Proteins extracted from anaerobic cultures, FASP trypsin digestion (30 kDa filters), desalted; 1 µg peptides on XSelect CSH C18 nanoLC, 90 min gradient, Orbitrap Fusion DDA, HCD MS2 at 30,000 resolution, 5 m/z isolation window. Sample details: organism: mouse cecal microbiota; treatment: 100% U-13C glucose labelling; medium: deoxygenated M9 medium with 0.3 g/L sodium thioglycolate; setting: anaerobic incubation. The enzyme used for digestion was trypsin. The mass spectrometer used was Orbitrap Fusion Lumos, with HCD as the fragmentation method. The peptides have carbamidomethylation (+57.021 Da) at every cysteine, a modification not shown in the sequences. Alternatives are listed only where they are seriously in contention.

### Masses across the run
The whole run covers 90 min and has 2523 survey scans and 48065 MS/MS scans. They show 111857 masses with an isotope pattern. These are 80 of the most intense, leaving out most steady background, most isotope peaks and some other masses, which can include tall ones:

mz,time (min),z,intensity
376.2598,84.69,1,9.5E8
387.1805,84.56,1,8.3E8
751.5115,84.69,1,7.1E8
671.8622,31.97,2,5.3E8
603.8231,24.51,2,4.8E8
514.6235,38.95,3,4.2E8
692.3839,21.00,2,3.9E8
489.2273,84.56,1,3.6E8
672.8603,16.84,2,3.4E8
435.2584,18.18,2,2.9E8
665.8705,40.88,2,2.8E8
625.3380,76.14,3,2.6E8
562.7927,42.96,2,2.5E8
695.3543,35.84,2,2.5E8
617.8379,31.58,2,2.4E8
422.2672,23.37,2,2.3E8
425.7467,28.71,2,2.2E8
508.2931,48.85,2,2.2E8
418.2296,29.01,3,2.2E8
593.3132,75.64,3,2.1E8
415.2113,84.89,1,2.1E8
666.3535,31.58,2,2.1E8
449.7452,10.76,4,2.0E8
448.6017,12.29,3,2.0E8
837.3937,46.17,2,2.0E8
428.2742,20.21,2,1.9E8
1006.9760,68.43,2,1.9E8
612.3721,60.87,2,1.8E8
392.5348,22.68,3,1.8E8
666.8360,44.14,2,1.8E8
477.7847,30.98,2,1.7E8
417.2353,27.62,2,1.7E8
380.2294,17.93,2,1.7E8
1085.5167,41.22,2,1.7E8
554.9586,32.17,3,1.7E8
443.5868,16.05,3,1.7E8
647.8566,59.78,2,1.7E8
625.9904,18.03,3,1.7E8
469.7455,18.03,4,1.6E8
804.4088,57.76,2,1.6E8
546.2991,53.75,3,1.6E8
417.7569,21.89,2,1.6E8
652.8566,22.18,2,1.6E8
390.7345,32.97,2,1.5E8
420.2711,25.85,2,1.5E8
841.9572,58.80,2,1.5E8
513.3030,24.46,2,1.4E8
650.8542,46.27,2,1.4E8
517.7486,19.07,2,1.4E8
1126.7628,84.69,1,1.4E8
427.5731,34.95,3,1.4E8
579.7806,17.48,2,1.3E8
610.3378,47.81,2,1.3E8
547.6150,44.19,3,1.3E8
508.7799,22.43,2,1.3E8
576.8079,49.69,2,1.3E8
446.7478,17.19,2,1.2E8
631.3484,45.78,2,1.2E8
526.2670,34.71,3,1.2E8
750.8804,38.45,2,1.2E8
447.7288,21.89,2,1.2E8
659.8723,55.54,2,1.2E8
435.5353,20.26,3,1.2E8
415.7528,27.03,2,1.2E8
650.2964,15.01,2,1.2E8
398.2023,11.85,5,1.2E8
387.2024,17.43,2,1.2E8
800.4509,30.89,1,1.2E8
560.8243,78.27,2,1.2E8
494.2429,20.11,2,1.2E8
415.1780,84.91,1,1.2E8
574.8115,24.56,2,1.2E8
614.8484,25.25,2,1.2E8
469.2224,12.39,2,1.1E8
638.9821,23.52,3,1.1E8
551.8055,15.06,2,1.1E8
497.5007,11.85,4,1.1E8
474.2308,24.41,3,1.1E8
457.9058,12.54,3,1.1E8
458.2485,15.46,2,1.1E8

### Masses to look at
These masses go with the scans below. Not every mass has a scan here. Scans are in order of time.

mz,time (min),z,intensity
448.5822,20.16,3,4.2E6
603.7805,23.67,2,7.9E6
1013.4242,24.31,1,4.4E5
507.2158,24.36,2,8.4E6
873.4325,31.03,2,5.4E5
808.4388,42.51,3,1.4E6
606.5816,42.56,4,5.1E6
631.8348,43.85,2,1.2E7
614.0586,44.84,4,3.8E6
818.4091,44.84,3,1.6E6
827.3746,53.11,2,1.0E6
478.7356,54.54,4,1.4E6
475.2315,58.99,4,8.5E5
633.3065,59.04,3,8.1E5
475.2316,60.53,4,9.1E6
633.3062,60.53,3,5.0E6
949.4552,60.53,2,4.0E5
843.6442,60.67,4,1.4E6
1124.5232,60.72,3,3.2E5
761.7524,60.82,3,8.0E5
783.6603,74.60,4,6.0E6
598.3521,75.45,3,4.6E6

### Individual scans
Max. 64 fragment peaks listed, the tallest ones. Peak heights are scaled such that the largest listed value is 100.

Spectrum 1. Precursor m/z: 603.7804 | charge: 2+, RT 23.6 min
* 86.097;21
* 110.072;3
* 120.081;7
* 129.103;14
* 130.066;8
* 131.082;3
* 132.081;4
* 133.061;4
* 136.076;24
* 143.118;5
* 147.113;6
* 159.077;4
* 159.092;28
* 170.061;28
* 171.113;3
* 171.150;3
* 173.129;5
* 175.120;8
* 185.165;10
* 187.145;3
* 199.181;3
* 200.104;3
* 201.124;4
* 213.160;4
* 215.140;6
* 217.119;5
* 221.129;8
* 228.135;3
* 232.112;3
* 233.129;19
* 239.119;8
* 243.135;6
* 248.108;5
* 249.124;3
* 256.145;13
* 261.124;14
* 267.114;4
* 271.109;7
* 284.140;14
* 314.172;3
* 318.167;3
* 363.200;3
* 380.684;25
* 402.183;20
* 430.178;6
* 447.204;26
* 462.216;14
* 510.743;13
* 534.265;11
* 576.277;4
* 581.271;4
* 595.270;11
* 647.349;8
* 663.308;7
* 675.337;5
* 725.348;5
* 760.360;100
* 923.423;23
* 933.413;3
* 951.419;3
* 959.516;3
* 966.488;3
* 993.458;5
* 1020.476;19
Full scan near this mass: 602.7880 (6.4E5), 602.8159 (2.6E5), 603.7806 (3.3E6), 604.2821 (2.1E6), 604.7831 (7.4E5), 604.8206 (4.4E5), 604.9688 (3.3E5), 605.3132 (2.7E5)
Fragment ions: {"y1": 175.120, "y5": 534.265, "y6": 663.308, "y7": 760.360, "y7(2+)": 380.684, "y8": 923.423, "y8(2+)": 462.216, "y9": 1020.476, "y9(2+)": 510.743, "b2": 284.140, "b3": 447.204, "a2": 256.145, "precursor-NH3(2+)": 595.270, "SA-CO internal": 131.082, "SA internal": 159.077, "PY-CO internal": 233.129, "PY internal": 261.124, "imm Y": 136.076, "imm W": 159.092}
Possible sequences:
1) WPYPESSANR [very strong]

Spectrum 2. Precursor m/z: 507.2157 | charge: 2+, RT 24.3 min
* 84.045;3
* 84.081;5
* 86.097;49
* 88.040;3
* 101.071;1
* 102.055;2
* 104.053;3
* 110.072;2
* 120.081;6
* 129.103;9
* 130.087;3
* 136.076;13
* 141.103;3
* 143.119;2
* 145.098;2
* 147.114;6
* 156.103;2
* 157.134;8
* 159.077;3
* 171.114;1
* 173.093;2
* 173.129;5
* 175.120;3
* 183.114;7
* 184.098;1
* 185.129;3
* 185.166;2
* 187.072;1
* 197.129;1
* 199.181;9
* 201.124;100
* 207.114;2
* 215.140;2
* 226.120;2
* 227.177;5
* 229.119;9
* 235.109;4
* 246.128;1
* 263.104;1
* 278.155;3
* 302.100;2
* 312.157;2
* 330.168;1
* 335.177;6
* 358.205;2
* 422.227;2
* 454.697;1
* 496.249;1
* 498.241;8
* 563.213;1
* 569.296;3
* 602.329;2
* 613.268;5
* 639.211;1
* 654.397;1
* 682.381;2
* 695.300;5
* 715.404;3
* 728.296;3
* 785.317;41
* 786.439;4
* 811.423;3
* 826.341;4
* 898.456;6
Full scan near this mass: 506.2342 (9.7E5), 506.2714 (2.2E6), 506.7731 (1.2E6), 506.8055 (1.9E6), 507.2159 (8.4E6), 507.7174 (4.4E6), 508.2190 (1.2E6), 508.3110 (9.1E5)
Fragment ions: {"y1": 147.114, "y2": 278.155, "y3": 335.177, "y4": 498.241, "y5": 613.268, "y6": 728.296, "y7": 785.317, "b2": 229.119, "y1-H2O": 129.103, "y1-NH3": 130.087, "a1": 88.040, "a2": 201.124, "LG-CO internal": 143.119, "LG internal": 171.114, "imm K-NH3": 84.081, "imm L/I": 86.097, "imm M": 104.053, "imm Y": 136.076}
Possible sequences:
1) DLGDDYGMK [very strong]

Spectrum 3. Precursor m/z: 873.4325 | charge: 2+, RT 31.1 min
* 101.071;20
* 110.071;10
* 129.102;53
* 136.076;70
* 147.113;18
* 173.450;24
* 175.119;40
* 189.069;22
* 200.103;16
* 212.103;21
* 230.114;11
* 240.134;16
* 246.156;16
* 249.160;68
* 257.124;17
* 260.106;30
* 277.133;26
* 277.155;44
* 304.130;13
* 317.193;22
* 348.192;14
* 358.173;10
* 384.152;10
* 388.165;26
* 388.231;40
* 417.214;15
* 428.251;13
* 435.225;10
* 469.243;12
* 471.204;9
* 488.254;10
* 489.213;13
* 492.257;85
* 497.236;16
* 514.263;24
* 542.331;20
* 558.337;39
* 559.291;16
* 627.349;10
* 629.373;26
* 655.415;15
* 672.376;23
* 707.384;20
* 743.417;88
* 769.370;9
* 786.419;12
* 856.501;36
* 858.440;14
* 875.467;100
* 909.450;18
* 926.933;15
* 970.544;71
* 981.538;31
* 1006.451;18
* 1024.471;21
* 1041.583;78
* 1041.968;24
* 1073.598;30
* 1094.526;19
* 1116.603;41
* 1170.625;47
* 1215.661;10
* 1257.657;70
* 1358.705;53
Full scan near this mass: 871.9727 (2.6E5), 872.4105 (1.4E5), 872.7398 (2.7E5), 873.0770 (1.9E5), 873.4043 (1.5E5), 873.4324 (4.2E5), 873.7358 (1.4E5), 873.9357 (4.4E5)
Fragment ions: {"y1": 175.119, "y2": 246.156, "y3": 317.193, "y4": 388.231, "y6": 558.337, "y7": 629.373, "y8": 743.417, "y9": 856.501, "y10": 970.544, "y11": 1041.583, "y12": 1170.625, "y13": 1257.657, "y14": 1358.705, "b2": 189.069, "b3": 260.106, "b4": 388.165, "b5": 489.213, "b5-H2O": 471.204, "GAQ internal": 257.124, "GAQT internal": 358.173, "imm Q": 101.071}
Possible sequences:
1) MGAQTSEANINAGIAAAR [very strong]

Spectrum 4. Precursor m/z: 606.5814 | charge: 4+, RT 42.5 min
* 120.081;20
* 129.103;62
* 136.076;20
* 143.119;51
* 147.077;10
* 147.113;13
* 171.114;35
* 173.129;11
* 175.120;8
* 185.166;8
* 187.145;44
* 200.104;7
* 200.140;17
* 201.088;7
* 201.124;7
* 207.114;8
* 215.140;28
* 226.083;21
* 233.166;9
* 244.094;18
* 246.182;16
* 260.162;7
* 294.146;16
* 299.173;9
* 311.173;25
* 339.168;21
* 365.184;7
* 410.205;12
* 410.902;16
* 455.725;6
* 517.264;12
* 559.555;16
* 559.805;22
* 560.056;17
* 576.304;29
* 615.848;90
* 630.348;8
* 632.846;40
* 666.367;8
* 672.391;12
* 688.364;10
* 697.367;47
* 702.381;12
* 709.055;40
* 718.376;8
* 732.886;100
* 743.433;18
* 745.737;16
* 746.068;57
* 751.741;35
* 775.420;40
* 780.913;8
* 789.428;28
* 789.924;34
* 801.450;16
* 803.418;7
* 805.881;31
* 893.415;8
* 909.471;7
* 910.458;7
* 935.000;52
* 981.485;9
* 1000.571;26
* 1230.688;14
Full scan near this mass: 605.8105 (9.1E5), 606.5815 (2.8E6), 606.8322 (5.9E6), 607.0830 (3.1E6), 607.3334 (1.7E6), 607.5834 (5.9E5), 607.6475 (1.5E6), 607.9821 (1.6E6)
Fragment ions: {"y1": 175.120, "y6": 702.381, "y7": 801.450, "y11": 1230.688, "y11(2+)": 615.848, "y11(3+)": 410.902, "y12(2+)": 672.391, "y18(2+)": 935.000, "y19(3+)": 666.367, "y21(3+)": 709.055, "y22(3+)": 751.741, "y23(3+)": 775.420, "b2": 171.114, "b3": 299.173, "b4-NH3": 339.168, "b5-NH3": 410.205, "a2": 143.119, "GEG-H2O internal": 226.083, "GEG internal": 244.094, "imm F": 120.081}
Possible sequences:
1) VAQGAKPGEGGQLPGFKVDEVIAR [strong]

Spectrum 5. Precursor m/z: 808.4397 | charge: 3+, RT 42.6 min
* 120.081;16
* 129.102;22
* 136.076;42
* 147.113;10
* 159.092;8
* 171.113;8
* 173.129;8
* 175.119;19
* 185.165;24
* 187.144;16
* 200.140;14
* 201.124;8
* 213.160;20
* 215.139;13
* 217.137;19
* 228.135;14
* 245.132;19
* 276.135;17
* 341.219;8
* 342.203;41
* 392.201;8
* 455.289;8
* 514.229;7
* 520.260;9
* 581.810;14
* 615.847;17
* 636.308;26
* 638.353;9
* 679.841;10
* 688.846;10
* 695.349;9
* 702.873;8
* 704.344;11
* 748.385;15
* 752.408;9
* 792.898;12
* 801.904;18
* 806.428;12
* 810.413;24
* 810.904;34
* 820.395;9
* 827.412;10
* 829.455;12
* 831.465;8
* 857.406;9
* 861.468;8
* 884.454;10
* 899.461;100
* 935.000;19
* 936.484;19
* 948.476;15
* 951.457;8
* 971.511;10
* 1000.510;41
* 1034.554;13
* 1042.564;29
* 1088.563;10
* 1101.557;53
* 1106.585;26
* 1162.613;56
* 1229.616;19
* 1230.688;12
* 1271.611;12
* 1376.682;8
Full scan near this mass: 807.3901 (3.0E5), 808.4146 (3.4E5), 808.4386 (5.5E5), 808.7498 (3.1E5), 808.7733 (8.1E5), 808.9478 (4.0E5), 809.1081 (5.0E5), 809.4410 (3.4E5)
The same neutral mass as scan 4, in a different charge state and at about the same time. Shared peaks include scan 4's b2, y1, y11, y11(2+) and y18(2+).
Fragment ions: {"y1": 175.119, "y11": 1230.688, "y11(2+)": 615.847, "y18(2+)": 935.000, "b2": 171.113, "b18(2+)": 861.468, "imm F": 120.081}
Possible sequences:
1) VAQGAKPGEGGQLPGFKVDEVIAR [strong]

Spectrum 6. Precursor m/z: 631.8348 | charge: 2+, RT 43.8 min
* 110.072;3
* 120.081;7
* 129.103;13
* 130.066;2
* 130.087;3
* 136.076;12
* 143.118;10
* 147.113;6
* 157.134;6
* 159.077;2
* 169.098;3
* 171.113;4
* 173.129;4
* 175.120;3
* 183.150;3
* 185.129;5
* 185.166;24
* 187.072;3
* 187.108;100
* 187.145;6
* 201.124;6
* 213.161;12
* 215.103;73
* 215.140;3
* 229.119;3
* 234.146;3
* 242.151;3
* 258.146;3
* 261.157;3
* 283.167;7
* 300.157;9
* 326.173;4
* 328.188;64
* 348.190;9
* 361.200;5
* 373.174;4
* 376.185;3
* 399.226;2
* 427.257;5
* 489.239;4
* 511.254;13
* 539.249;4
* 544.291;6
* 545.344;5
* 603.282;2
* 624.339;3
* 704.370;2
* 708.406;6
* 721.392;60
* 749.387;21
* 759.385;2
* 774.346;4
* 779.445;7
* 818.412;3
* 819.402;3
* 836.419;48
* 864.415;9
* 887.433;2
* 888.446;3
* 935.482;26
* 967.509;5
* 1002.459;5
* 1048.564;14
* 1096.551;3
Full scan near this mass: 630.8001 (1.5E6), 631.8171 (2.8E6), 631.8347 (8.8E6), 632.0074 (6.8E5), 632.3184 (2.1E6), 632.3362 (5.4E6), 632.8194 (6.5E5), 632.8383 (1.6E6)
Fragment ions: {"y1": 147.113, "y2": 234.146, "y3": 348.190, "y4": 511.254, "y5": 624.339, "y6": 721.392, "y6(2+)": 361.200, "y7": 836.419, "y8": 935.482, "y9": 1048.564, "b2": 215.103, "b3": 328.188, "b4": 427.257, "y1-H2O": 129.103, "y1-NH3": 130.087, "y6-NH3": 704.370, "y7-H2O": 818.412, "a2": 187.108, "VL-CO internal": 185.166, "VL internal": 213.161, "DPI internal": 326.173, "DPIY internal": 489.239, "imm Y": 136.076}
Possible sequences:
1) DVLVDPIYNSK [very strong]
Probable co-eluting peptide: SGLDLDDPNWK (2+, m/z 630.30): b3 258.146, b4 373.174, y4 544.291, y6 774.346, y7 887.433, y8 1002.459

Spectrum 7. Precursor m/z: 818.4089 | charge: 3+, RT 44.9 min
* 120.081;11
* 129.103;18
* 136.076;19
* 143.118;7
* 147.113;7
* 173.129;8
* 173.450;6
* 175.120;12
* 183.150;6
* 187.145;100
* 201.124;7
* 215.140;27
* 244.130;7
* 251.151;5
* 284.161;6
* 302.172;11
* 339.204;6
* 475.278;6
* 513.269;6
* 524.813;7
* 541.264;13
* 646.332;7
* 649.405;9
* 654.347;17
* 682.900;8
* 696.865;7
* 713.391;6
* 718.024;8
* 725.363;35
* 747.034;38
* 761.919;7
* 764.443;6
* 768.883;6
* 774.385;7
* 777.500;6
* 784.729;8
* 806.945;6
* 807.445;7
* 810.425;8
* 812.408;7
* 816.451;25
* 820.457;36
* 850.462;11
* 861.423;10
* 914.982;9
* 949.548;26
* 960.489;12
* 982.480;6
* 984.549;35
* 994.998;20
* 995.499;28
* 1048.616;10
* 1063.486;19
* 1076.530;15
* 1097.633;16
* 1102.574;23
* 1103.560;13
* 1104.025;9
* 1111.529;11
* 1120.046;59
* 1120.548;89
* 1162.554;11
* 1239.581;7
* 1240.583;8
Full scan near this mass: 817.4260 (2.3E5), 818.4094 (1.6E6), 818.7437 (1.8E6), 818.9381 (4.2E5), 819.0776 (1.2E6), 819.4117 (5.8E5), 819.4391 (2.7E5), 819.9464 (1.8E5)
Fragment ions: {"y1": 175.120, "y5": 649.405, "y6": 777.500, "y8": 949.548, "y8(2+)": 475.278, "y9": 1048.616, "y9(2+)": 524.813, "y14(2+)": 806.945, "y15(2+)": 850.462, "y16(2+)": 914.982, "y17(2+)": 994.998, "y18(2+)": 1076.530, "y18(3+)": 718.024, "y19(2+)": 1120.046, "y19(3+)": 747.034, "y20(3+)": 784.729, "b2": 215.140, "b3": 302.172, "y19-NH3(2+)": 1111.529, "b3-H2O": 284.161, "a2": 187.145, "precursor-H2O(3+)": 812.408, "imm F": 120.081, "imm Y": 136.076, "y14(2+) M+1": 807.445, "y17(2+) M+1": 995.499, "y19(2+) M+1": 1120.548}
Possible sequences:
1) TISYCESHDQALVGDKTIIFR [very strong]

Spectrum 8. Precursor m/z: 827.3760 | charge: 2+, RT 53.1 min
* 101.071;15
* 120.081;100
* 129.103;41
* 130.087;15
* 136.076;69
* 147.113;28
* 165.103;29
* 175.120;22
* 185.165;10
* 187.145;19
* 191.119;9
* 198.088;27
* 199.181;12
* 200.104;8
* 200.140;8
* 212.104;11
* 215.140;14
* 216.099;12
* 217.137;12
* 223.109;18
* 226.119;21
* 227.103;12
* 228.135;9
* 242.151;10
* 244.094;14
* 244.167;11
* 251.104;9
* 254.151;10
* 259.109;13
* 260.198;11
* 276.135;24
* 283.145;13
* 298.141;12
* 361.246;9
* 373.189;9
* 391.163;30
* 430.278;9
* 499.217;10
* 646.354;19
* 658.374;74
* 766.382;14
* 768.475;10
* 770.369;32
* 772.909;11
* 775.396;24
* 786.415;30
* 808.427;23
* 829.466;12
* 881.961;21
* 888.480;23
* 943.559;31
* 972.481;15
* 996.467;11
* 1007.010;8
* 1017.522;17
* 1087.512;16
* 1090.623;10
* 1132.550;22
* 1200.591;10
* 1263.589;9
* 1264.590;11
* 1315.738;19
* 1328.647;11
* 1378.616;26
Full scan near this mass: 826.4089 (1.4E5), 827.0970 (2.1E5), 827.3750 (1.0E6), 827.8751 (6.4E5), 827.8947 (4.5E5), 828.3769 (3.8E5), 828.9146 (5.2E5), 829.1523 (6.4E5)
Fragment ions: {"y1": 175.120, "y4": 430.278, "y6": 646.354, "y7": 775.396, "y8": 888.480, "y9": 1017.522, "y10": 1132.550, "y11": 1263.589, "y12": 1378.616, "b2": 276.135, "b3": 391.163, "b2-NH3": 259.109, "imm Q": 101.071, "imm F": 120.081, "y11 M+1": 1264.590}
Possible sequences:
1) FQDMDELESEAAIR [very strong]

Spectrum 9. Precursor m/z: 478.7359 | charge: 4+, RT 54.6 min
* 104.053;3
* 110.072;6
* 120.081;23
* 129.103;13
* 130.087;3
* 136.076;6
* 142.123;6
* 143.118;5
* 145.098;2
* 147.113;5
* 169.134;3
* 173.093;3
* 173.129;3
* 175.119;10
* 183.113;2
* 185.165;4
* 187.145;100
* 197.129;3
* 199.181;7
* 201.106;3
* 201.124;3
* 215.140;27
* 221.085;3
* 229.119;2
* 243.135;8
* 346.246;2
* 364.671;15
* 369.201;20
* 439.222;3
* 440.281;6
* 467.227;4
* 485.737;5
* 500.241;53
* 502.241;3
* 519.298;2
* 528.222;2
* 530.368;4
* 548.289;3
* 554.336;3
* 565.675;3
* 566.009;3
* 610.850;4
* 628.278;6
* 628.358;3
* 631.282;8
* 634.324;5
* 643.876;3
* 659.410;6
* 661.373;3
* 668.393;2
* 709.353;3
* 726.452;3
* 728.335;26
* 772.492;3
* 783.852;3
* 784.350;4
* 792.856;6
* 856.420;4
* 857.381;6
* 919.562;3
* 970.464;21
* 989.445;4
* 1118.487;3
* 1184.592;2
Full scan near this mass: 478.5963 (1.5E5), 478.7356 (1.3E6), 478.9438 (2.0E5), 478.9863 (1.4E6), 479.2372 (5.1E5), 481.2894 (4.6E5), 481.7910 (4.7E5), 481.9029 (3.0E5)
Fragment ions: no ion series assigned
Possible sequences: none found

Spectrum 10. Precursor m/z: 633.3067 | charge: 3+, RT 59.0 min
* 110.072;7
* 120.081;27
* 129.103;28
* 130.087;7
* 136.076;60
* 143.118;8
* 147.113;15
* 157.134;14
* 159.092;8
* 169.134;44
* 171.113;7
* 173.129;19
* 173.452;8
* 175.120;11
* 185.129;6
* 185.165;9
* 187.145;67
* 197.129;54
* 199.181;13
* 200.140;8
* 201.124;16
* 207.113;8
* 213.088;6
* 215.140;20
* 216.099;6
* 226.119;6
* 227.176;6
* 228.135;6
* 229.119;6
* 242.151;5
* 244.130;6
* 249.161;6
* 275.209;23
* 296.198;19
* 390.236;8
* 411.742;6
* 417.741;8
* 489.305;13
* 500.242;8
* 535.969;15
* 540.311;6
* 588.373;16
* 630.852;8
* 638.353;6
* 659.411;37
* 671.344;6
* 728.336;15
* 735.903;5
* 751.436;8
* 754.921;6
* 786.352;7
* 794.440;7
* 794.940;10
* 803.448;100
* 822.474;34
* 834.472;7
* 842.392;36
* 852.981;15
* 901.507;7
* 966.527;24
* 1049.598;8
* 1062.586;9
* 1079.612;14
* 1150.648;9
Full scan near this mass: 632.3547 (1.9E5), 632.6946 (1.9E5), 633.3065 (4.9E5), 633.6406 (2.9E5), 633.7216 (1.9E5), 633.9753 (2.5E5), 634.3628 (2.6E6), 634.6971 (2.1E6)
Fragment ions: {"y1": 175.120, "y4": 500.242, "y6": 728.336, "b2": 215.140, "b2-H2O": 197.129, "a2": 187.145, "imm H": 110.072, "imm F": 120.081}
Possible sequences:
1) TLIDSLHEFNPMMGHR [strong]

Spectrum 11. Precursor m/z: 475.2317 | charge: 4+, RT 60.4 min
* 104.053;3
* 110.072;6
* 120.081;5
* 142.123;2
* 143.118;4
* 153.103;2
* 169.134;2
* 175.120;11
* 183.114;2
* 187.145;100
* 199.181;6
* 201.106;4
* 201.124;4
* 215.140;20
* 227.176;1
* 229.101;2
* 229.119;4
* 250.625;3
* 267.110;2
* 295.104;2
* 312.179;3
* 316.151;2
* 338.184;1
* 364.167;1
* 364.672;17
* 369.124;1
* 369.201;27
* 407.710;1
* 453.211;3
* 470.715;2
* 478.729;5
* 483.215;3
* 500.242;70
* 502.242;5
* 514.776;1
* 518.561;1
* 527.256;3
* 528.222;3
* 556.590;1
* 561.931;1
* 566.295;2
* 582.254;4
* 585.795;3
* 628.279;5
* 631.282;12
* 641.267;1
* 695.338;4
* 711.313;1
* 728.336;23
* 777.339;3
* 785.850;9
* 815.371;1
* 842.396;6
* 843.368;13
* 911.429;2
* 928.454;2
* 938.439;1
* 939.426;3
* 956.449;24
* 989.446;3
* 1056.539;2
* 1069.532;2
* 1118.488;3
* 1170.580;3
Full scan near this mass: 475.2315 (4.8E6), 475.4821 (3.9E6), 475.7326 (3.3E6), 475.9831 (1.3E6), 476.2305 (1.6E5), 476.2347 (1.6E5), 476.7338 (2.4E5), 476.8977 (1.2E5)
Same neutral mass as scan 10, at another charge. The peaks in common include scan 10's b2, y1, y4 and y6.
Fragment ions: {"y1": 175.120, "y2": 312.179, "y3": 369.201, "y4": 500.242, "y4(2+)": 250.625, "y5": 631.282, "y6": 728.336, "y6(2+)": 364.672, "y8": 989.446, "y9": 1118.488, "y10(2+)": 628.279, "y13(2+)": 785.850, "y14(2+)": 842.396, "y14(3+)": 561.931, "b2": 215.140, "b9": 1056.539, "b10": 1170.580, "b10(2+)": 585.795, "y4-NH3": 483.215, "y6-NH3": 711.313, "y13-NH3(2+)": 777.339, "a2": 187.145, "SL-H2O internal": 183.114, "LI-CO internal": 199.181, "PM-CO internal": 201.106, "SL internal": 201.124, "LI internal": 227.176, "PM internal": 229.101, "ID internal": 229.119, "HE internal": 267.110, "IDS internal": 316.151, "SLH internal": 338.184, "DSLH internal": 453.211, "HEFN internal": 528.222, "imm M": 104.053, "imm H": 110.072, "imm F": 120.081}
Possible sequences:
1) TLIDSLHEFNPMMGHR [very strong]

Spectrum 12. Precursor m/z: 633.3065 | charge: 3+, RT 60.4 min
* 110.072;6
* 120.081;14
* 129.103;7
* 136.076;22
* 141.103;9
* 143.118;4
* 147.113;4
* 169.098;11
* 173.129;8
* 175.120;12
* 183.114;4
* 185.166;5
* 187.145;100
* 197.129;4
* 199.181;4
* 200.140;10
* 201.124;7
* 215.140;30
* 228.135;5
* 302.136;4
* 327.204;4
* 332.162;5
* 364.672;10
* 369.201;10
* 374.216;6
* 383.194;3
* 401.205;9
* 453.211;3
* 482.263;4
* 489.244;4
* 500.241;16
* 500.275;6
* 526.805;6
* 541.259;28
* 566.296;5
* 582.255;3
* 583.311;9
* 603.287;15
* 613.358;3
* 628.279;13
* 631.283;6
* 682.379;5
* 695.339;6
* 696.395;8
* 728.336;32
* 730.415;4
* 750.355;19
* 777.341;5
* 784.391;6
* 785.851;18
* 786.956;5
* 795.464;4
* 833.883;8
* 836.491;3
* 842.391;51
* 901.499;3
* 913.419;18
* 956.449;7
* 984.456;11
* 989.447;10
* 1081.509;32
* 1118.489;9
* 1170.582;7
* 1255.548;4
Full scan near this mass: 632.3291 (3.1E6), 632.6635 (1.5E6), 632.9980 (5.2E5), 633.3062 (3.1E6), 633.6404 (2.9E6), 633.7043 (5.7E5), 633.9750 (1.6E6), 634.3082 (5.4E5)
The same neutral mass as scan 11, at another charge and at about the same time. Shared peaks include scan 11's y4, y5, y6, y6(2+), y8, y9, y10(2+) and y13(2+).
Fragment ions: {"y1": 175.120, "y3": 369.201, "y4": 500.241, "y5": 631.283, "y6": 728.336, "y6(2+)": 364.672, "y8": 989.447, "y9": 1118.489, "y10": 1255.548, "y10(2+)": 628.279, "y13(2+)": 785.851, "b2": 215.140, "b10": 1170.582, "y13-NH3(2+)": 777.341, "y14-NH3(2+)": 833.883, "b2-H2O": 197.129, "a2": 187.145, "DSLH internal": 453.211, "imm H": 110.072, "imm F": 120.081}
Possible sequences:
1) TLIDSLHEFNPMMGHR [very strong]
Probable co-eluting peptide: VTEAVITVPAYFNDAQR (3+, m/z 631.99): b2 201.124, y3 374.216, b4 401.205, y4 489.244, b5 500.275, y5 603.287, b6 613.358, y6 750.355, y7 913.419, y8 984.456, y9 1081.509

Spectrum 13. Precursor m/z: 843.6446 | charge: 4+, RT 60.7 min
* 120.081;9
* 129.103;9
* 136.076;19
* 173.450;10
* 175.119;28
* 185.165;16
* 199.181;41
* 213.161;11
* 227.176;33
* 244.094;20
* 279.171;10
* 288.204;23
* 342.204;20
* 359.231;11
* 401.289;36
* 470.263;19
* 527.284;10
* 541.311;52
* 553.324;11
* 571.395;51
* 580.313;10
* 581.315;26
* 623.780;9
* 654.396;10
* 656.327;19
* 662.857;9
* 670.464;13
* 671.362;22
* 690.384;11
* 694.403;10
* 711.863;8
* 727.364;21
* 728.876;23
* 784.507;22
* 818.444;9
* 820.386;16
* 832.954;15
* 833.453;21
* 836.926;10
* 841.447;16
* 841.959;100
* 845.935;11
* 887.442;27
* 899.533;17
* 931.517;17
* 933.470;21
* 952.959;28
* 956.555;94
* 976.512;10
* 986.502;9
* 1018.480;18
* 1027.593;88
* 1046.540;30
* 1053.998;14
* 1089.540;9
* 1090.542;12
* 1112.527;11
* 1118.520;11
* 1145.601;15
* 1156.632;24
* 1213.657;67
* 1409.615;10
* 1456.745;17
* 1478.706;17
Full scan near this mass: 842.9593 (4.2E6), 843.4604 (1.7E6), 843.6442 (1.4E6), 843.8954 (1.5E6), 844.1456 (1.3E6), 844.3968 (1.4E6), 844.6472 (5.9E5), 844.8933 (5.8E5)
Fragment ions: {"y9": 931.517, "y13(2+)": 711.863, "y16(2+)": 887.442, "y17(2+)": 952.959, "y18(2+)": 1018.480, "y19(2+)": 1053.998, "y20(2+)": 1118.520, "b6": 690.384, "b8": 818.444, "b10": 976.512, "y1-H2O": 129.103, "imm Y": 136.076}
Possible sequences:
1) KYVEAVGASACEAMMSTYYNVDGVNKDSIAK [strong]

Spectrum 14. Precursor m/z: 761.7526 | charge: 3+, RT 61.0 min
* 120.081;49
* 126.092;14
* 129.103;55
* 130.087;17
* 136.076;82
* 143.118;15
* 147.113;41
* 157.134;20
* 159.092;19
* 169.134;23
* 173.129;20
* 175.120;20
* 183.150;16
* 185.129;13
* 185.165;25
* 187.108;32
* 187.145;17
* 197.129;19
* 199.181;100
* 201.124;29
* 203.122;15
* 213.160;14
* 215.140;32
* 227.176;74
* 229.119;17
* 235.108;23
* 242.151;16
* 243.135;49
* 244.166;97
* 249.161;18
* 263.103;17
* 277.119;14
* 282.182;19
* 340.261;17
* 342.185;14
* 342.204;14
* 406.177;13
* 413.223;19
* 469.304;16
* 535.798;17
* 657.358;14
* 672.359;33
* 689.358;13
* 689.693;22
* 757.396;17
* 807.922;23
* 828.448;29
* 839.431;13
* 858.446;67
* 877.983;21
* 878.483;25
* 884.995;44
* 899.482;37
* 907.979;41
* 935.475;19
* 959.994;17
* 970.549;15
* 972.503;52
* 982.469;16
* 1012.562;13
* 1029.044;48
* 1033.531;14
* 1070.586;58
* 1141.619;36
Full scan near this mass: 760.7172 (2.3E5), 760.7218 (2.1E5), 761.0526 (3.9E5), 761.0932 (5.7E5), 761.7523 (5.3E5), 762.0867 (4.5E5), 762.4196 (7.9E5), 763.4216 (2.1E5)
Fragment ions: {"y1": 147.113, "y10": 1070.586, "y10(2+)": 535.798, "y11": 1141.619, "y15(2+)": 757.396, "y16(2+)": 807.922, "y17(2+)": 858.446, "y18(2+)": 907.979, "y19(2+)": 972.503, "y20(2+)": 1029.044, "b2": 227.176, "b3": 340.261, "b4": 469.304, "y1-H2O": 129.103, "y1-NH3": 130.087, "y2-NH3": 201.124, "y8-NH3": 828.448, "a2": 199.181, "IAP internal": 282.182, "IEV internal": 342.204}
Possible sequences:
1) LLIEVTTDGSIAPQDALKEAAK [strong]

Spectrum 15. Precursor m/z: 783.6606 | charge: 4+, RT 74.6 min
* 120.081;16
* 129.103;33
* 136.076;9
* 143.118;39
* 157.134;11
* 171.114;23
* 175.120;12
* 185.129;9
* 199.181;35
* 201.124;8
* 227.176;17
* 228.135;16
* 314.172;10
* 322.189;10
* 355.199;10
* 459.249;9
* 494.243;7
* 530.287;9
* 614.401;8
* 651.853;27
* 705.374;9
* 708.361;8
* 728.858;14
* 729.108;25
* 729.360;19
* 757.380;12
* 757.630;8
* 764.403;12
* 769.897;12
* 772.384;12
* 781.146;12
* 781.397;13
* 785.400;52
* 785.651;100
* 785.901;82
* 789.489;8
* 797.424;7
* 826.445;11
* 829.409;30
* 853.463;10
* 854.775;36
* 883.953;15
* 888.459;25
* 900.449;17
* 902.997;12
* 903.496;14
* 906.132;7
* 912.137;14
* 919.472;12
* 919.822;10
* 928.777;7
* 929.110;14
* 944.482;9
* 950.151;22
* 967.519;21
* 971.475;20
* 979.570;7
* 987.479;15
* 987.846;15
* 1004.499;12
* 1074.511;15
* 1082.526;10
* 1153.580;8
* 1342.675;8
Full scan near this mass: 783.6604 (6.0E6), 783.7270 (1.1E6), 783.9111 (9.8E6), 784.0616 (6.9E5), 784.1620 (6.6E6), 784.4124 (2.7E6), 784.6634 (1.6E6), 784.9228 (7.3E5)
Fragment ions: {"y1": 175.120, "y5": 614.401, "y8": 979.570, "y12(2+)": 705.374, "y13(2+)": 769.897, "y14(2+)": 826.445, "y15(2+)": 883.953, "y22(3+)": 854.775, "y23(3+)": 888.459, "y24(3+)": 912.137, "y25(3+)": 950.151, "y26(3+)": 987.846, "b2": 171.114, "b15(2+)": 797.424, "b17(2+)": 919.472, "a2": 143.118, "PEK internal": 355.199}
Possible sequences:
1) AVLNATPEKLEQADLEDDTVEHVLNVIR [strong]

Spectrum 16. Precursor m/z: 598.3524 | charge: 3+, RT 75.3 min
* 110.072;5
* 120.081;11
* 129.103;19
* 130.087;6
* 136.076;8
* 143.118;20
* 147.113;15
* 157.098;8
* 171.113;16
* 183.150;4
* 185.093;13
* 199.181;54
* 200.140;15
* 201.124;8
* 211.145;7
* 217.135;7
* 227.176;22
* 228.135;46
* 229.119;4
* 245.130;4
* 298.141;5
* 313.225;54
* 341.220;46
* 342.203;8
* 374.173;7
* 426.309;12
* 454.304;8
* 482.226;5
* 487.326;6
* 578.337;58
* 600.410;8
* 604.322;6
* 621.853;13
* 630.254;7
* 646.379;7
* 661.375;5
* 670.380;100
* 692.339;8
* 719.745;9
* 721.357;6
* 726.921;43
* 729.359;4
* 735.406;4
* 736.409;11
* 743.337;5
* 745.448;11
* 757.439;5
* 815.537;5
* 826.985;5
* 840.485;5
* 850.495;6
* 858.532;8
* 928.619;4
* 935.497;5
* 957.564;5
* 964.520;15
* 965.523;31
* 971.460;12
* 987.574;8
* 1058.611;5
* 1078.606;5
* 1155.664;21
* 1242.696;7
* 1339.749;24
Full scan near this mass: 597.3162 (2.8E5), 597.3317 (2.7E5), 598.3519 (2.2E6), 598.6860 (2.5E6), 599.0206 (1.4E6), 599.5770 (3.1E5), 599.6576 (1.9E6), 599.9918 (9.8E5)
Fragment ions: {"y1": 147.113, "y5": 646.379, "y6": 745.448, "y7": 858.532, "y8": 987.574, "y9": 1058.611, "y10": 1155.664, "y10(2+)": 578.337, "y11": 1242.696, "y11(2+)": 621.853, "y12": 1339.749, "y12(2+)": 670.380, "y13(2+)": 726.921, "y16(2+)": 840.485, "b2": 171.113, "b3": 228.135, "b4": 341.220, "b5": 454.304, "y1-H2O": 129.103, "y1-NH3": 130.087, "y12-H2O(2+)": 661.375, "a2": 143.118, "a3": 200.140, "a4": 313.225, "a5": 426.309, "PS-CO internal": 157.098, "IP-CO internal": 183.150, "PS internal": 185.093, "II-CO internal": 199.181, "VE-CO internal": 201.124, "IP internal": 211.145, "II internal": 227.176, "VE internal": 229.119, "PAE internal": 298.141, "EIV internal": 342.203, "PSPAE internal": 482.226}
Possible sequences:
1) LGGIIPSPAEIVEELKK [very strong]

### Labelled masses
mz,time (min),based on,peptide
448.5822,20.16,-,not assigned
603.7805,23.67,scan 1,WPYPESSANR
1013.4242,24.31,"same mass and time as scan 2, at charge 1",DLGDDYGMK
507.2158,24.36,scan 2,DLGDDYGMK
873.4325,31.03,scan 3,MGAQTSEANINAGIAAAR
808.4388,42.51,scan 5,VAQGAKPGEGGQLPGFKVDEVIAR
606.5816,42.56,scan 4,VAQGAKPGEGGQLPGFKVDEVIAR
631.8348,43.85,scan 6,DVLVDPIYNSK
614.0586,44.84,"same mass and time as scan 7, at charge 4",TISYCESHDQALVGDKTIIFR
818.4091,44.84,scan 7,TISYCESHDQALVGDKTIIFR
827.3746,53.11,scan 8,FQDMDELESEAAIR
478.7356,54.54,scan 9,not assigned
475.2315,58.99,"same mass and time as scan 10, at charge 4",TLIDSLHEFNPMMGHR
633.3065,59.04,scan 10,TLIDSLHEFNPMMGHR
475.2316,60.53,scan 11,TLIDSLHEFNPMMGHR
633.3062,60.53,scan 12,TLIDSLHEFNPMMGHR
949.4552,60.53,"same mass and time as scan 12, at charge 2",TLIDSLHEFNPMMGHR
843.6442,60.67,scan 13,KYVEAVGASACEAMMSTYYNVDGVNKDSIAK
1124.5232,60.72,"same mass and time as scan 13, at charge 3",KYVEAVGASACEAMMSTYYNVDGVNKDSIAK
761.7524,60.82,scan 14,LLIEVTTDGSIAPQDALKEAAK
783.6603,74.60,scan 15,AVLNATPEKLEQADLEDDTVEHVLNVIR
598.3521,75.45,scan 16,LGGIIPSPAEIVEELKK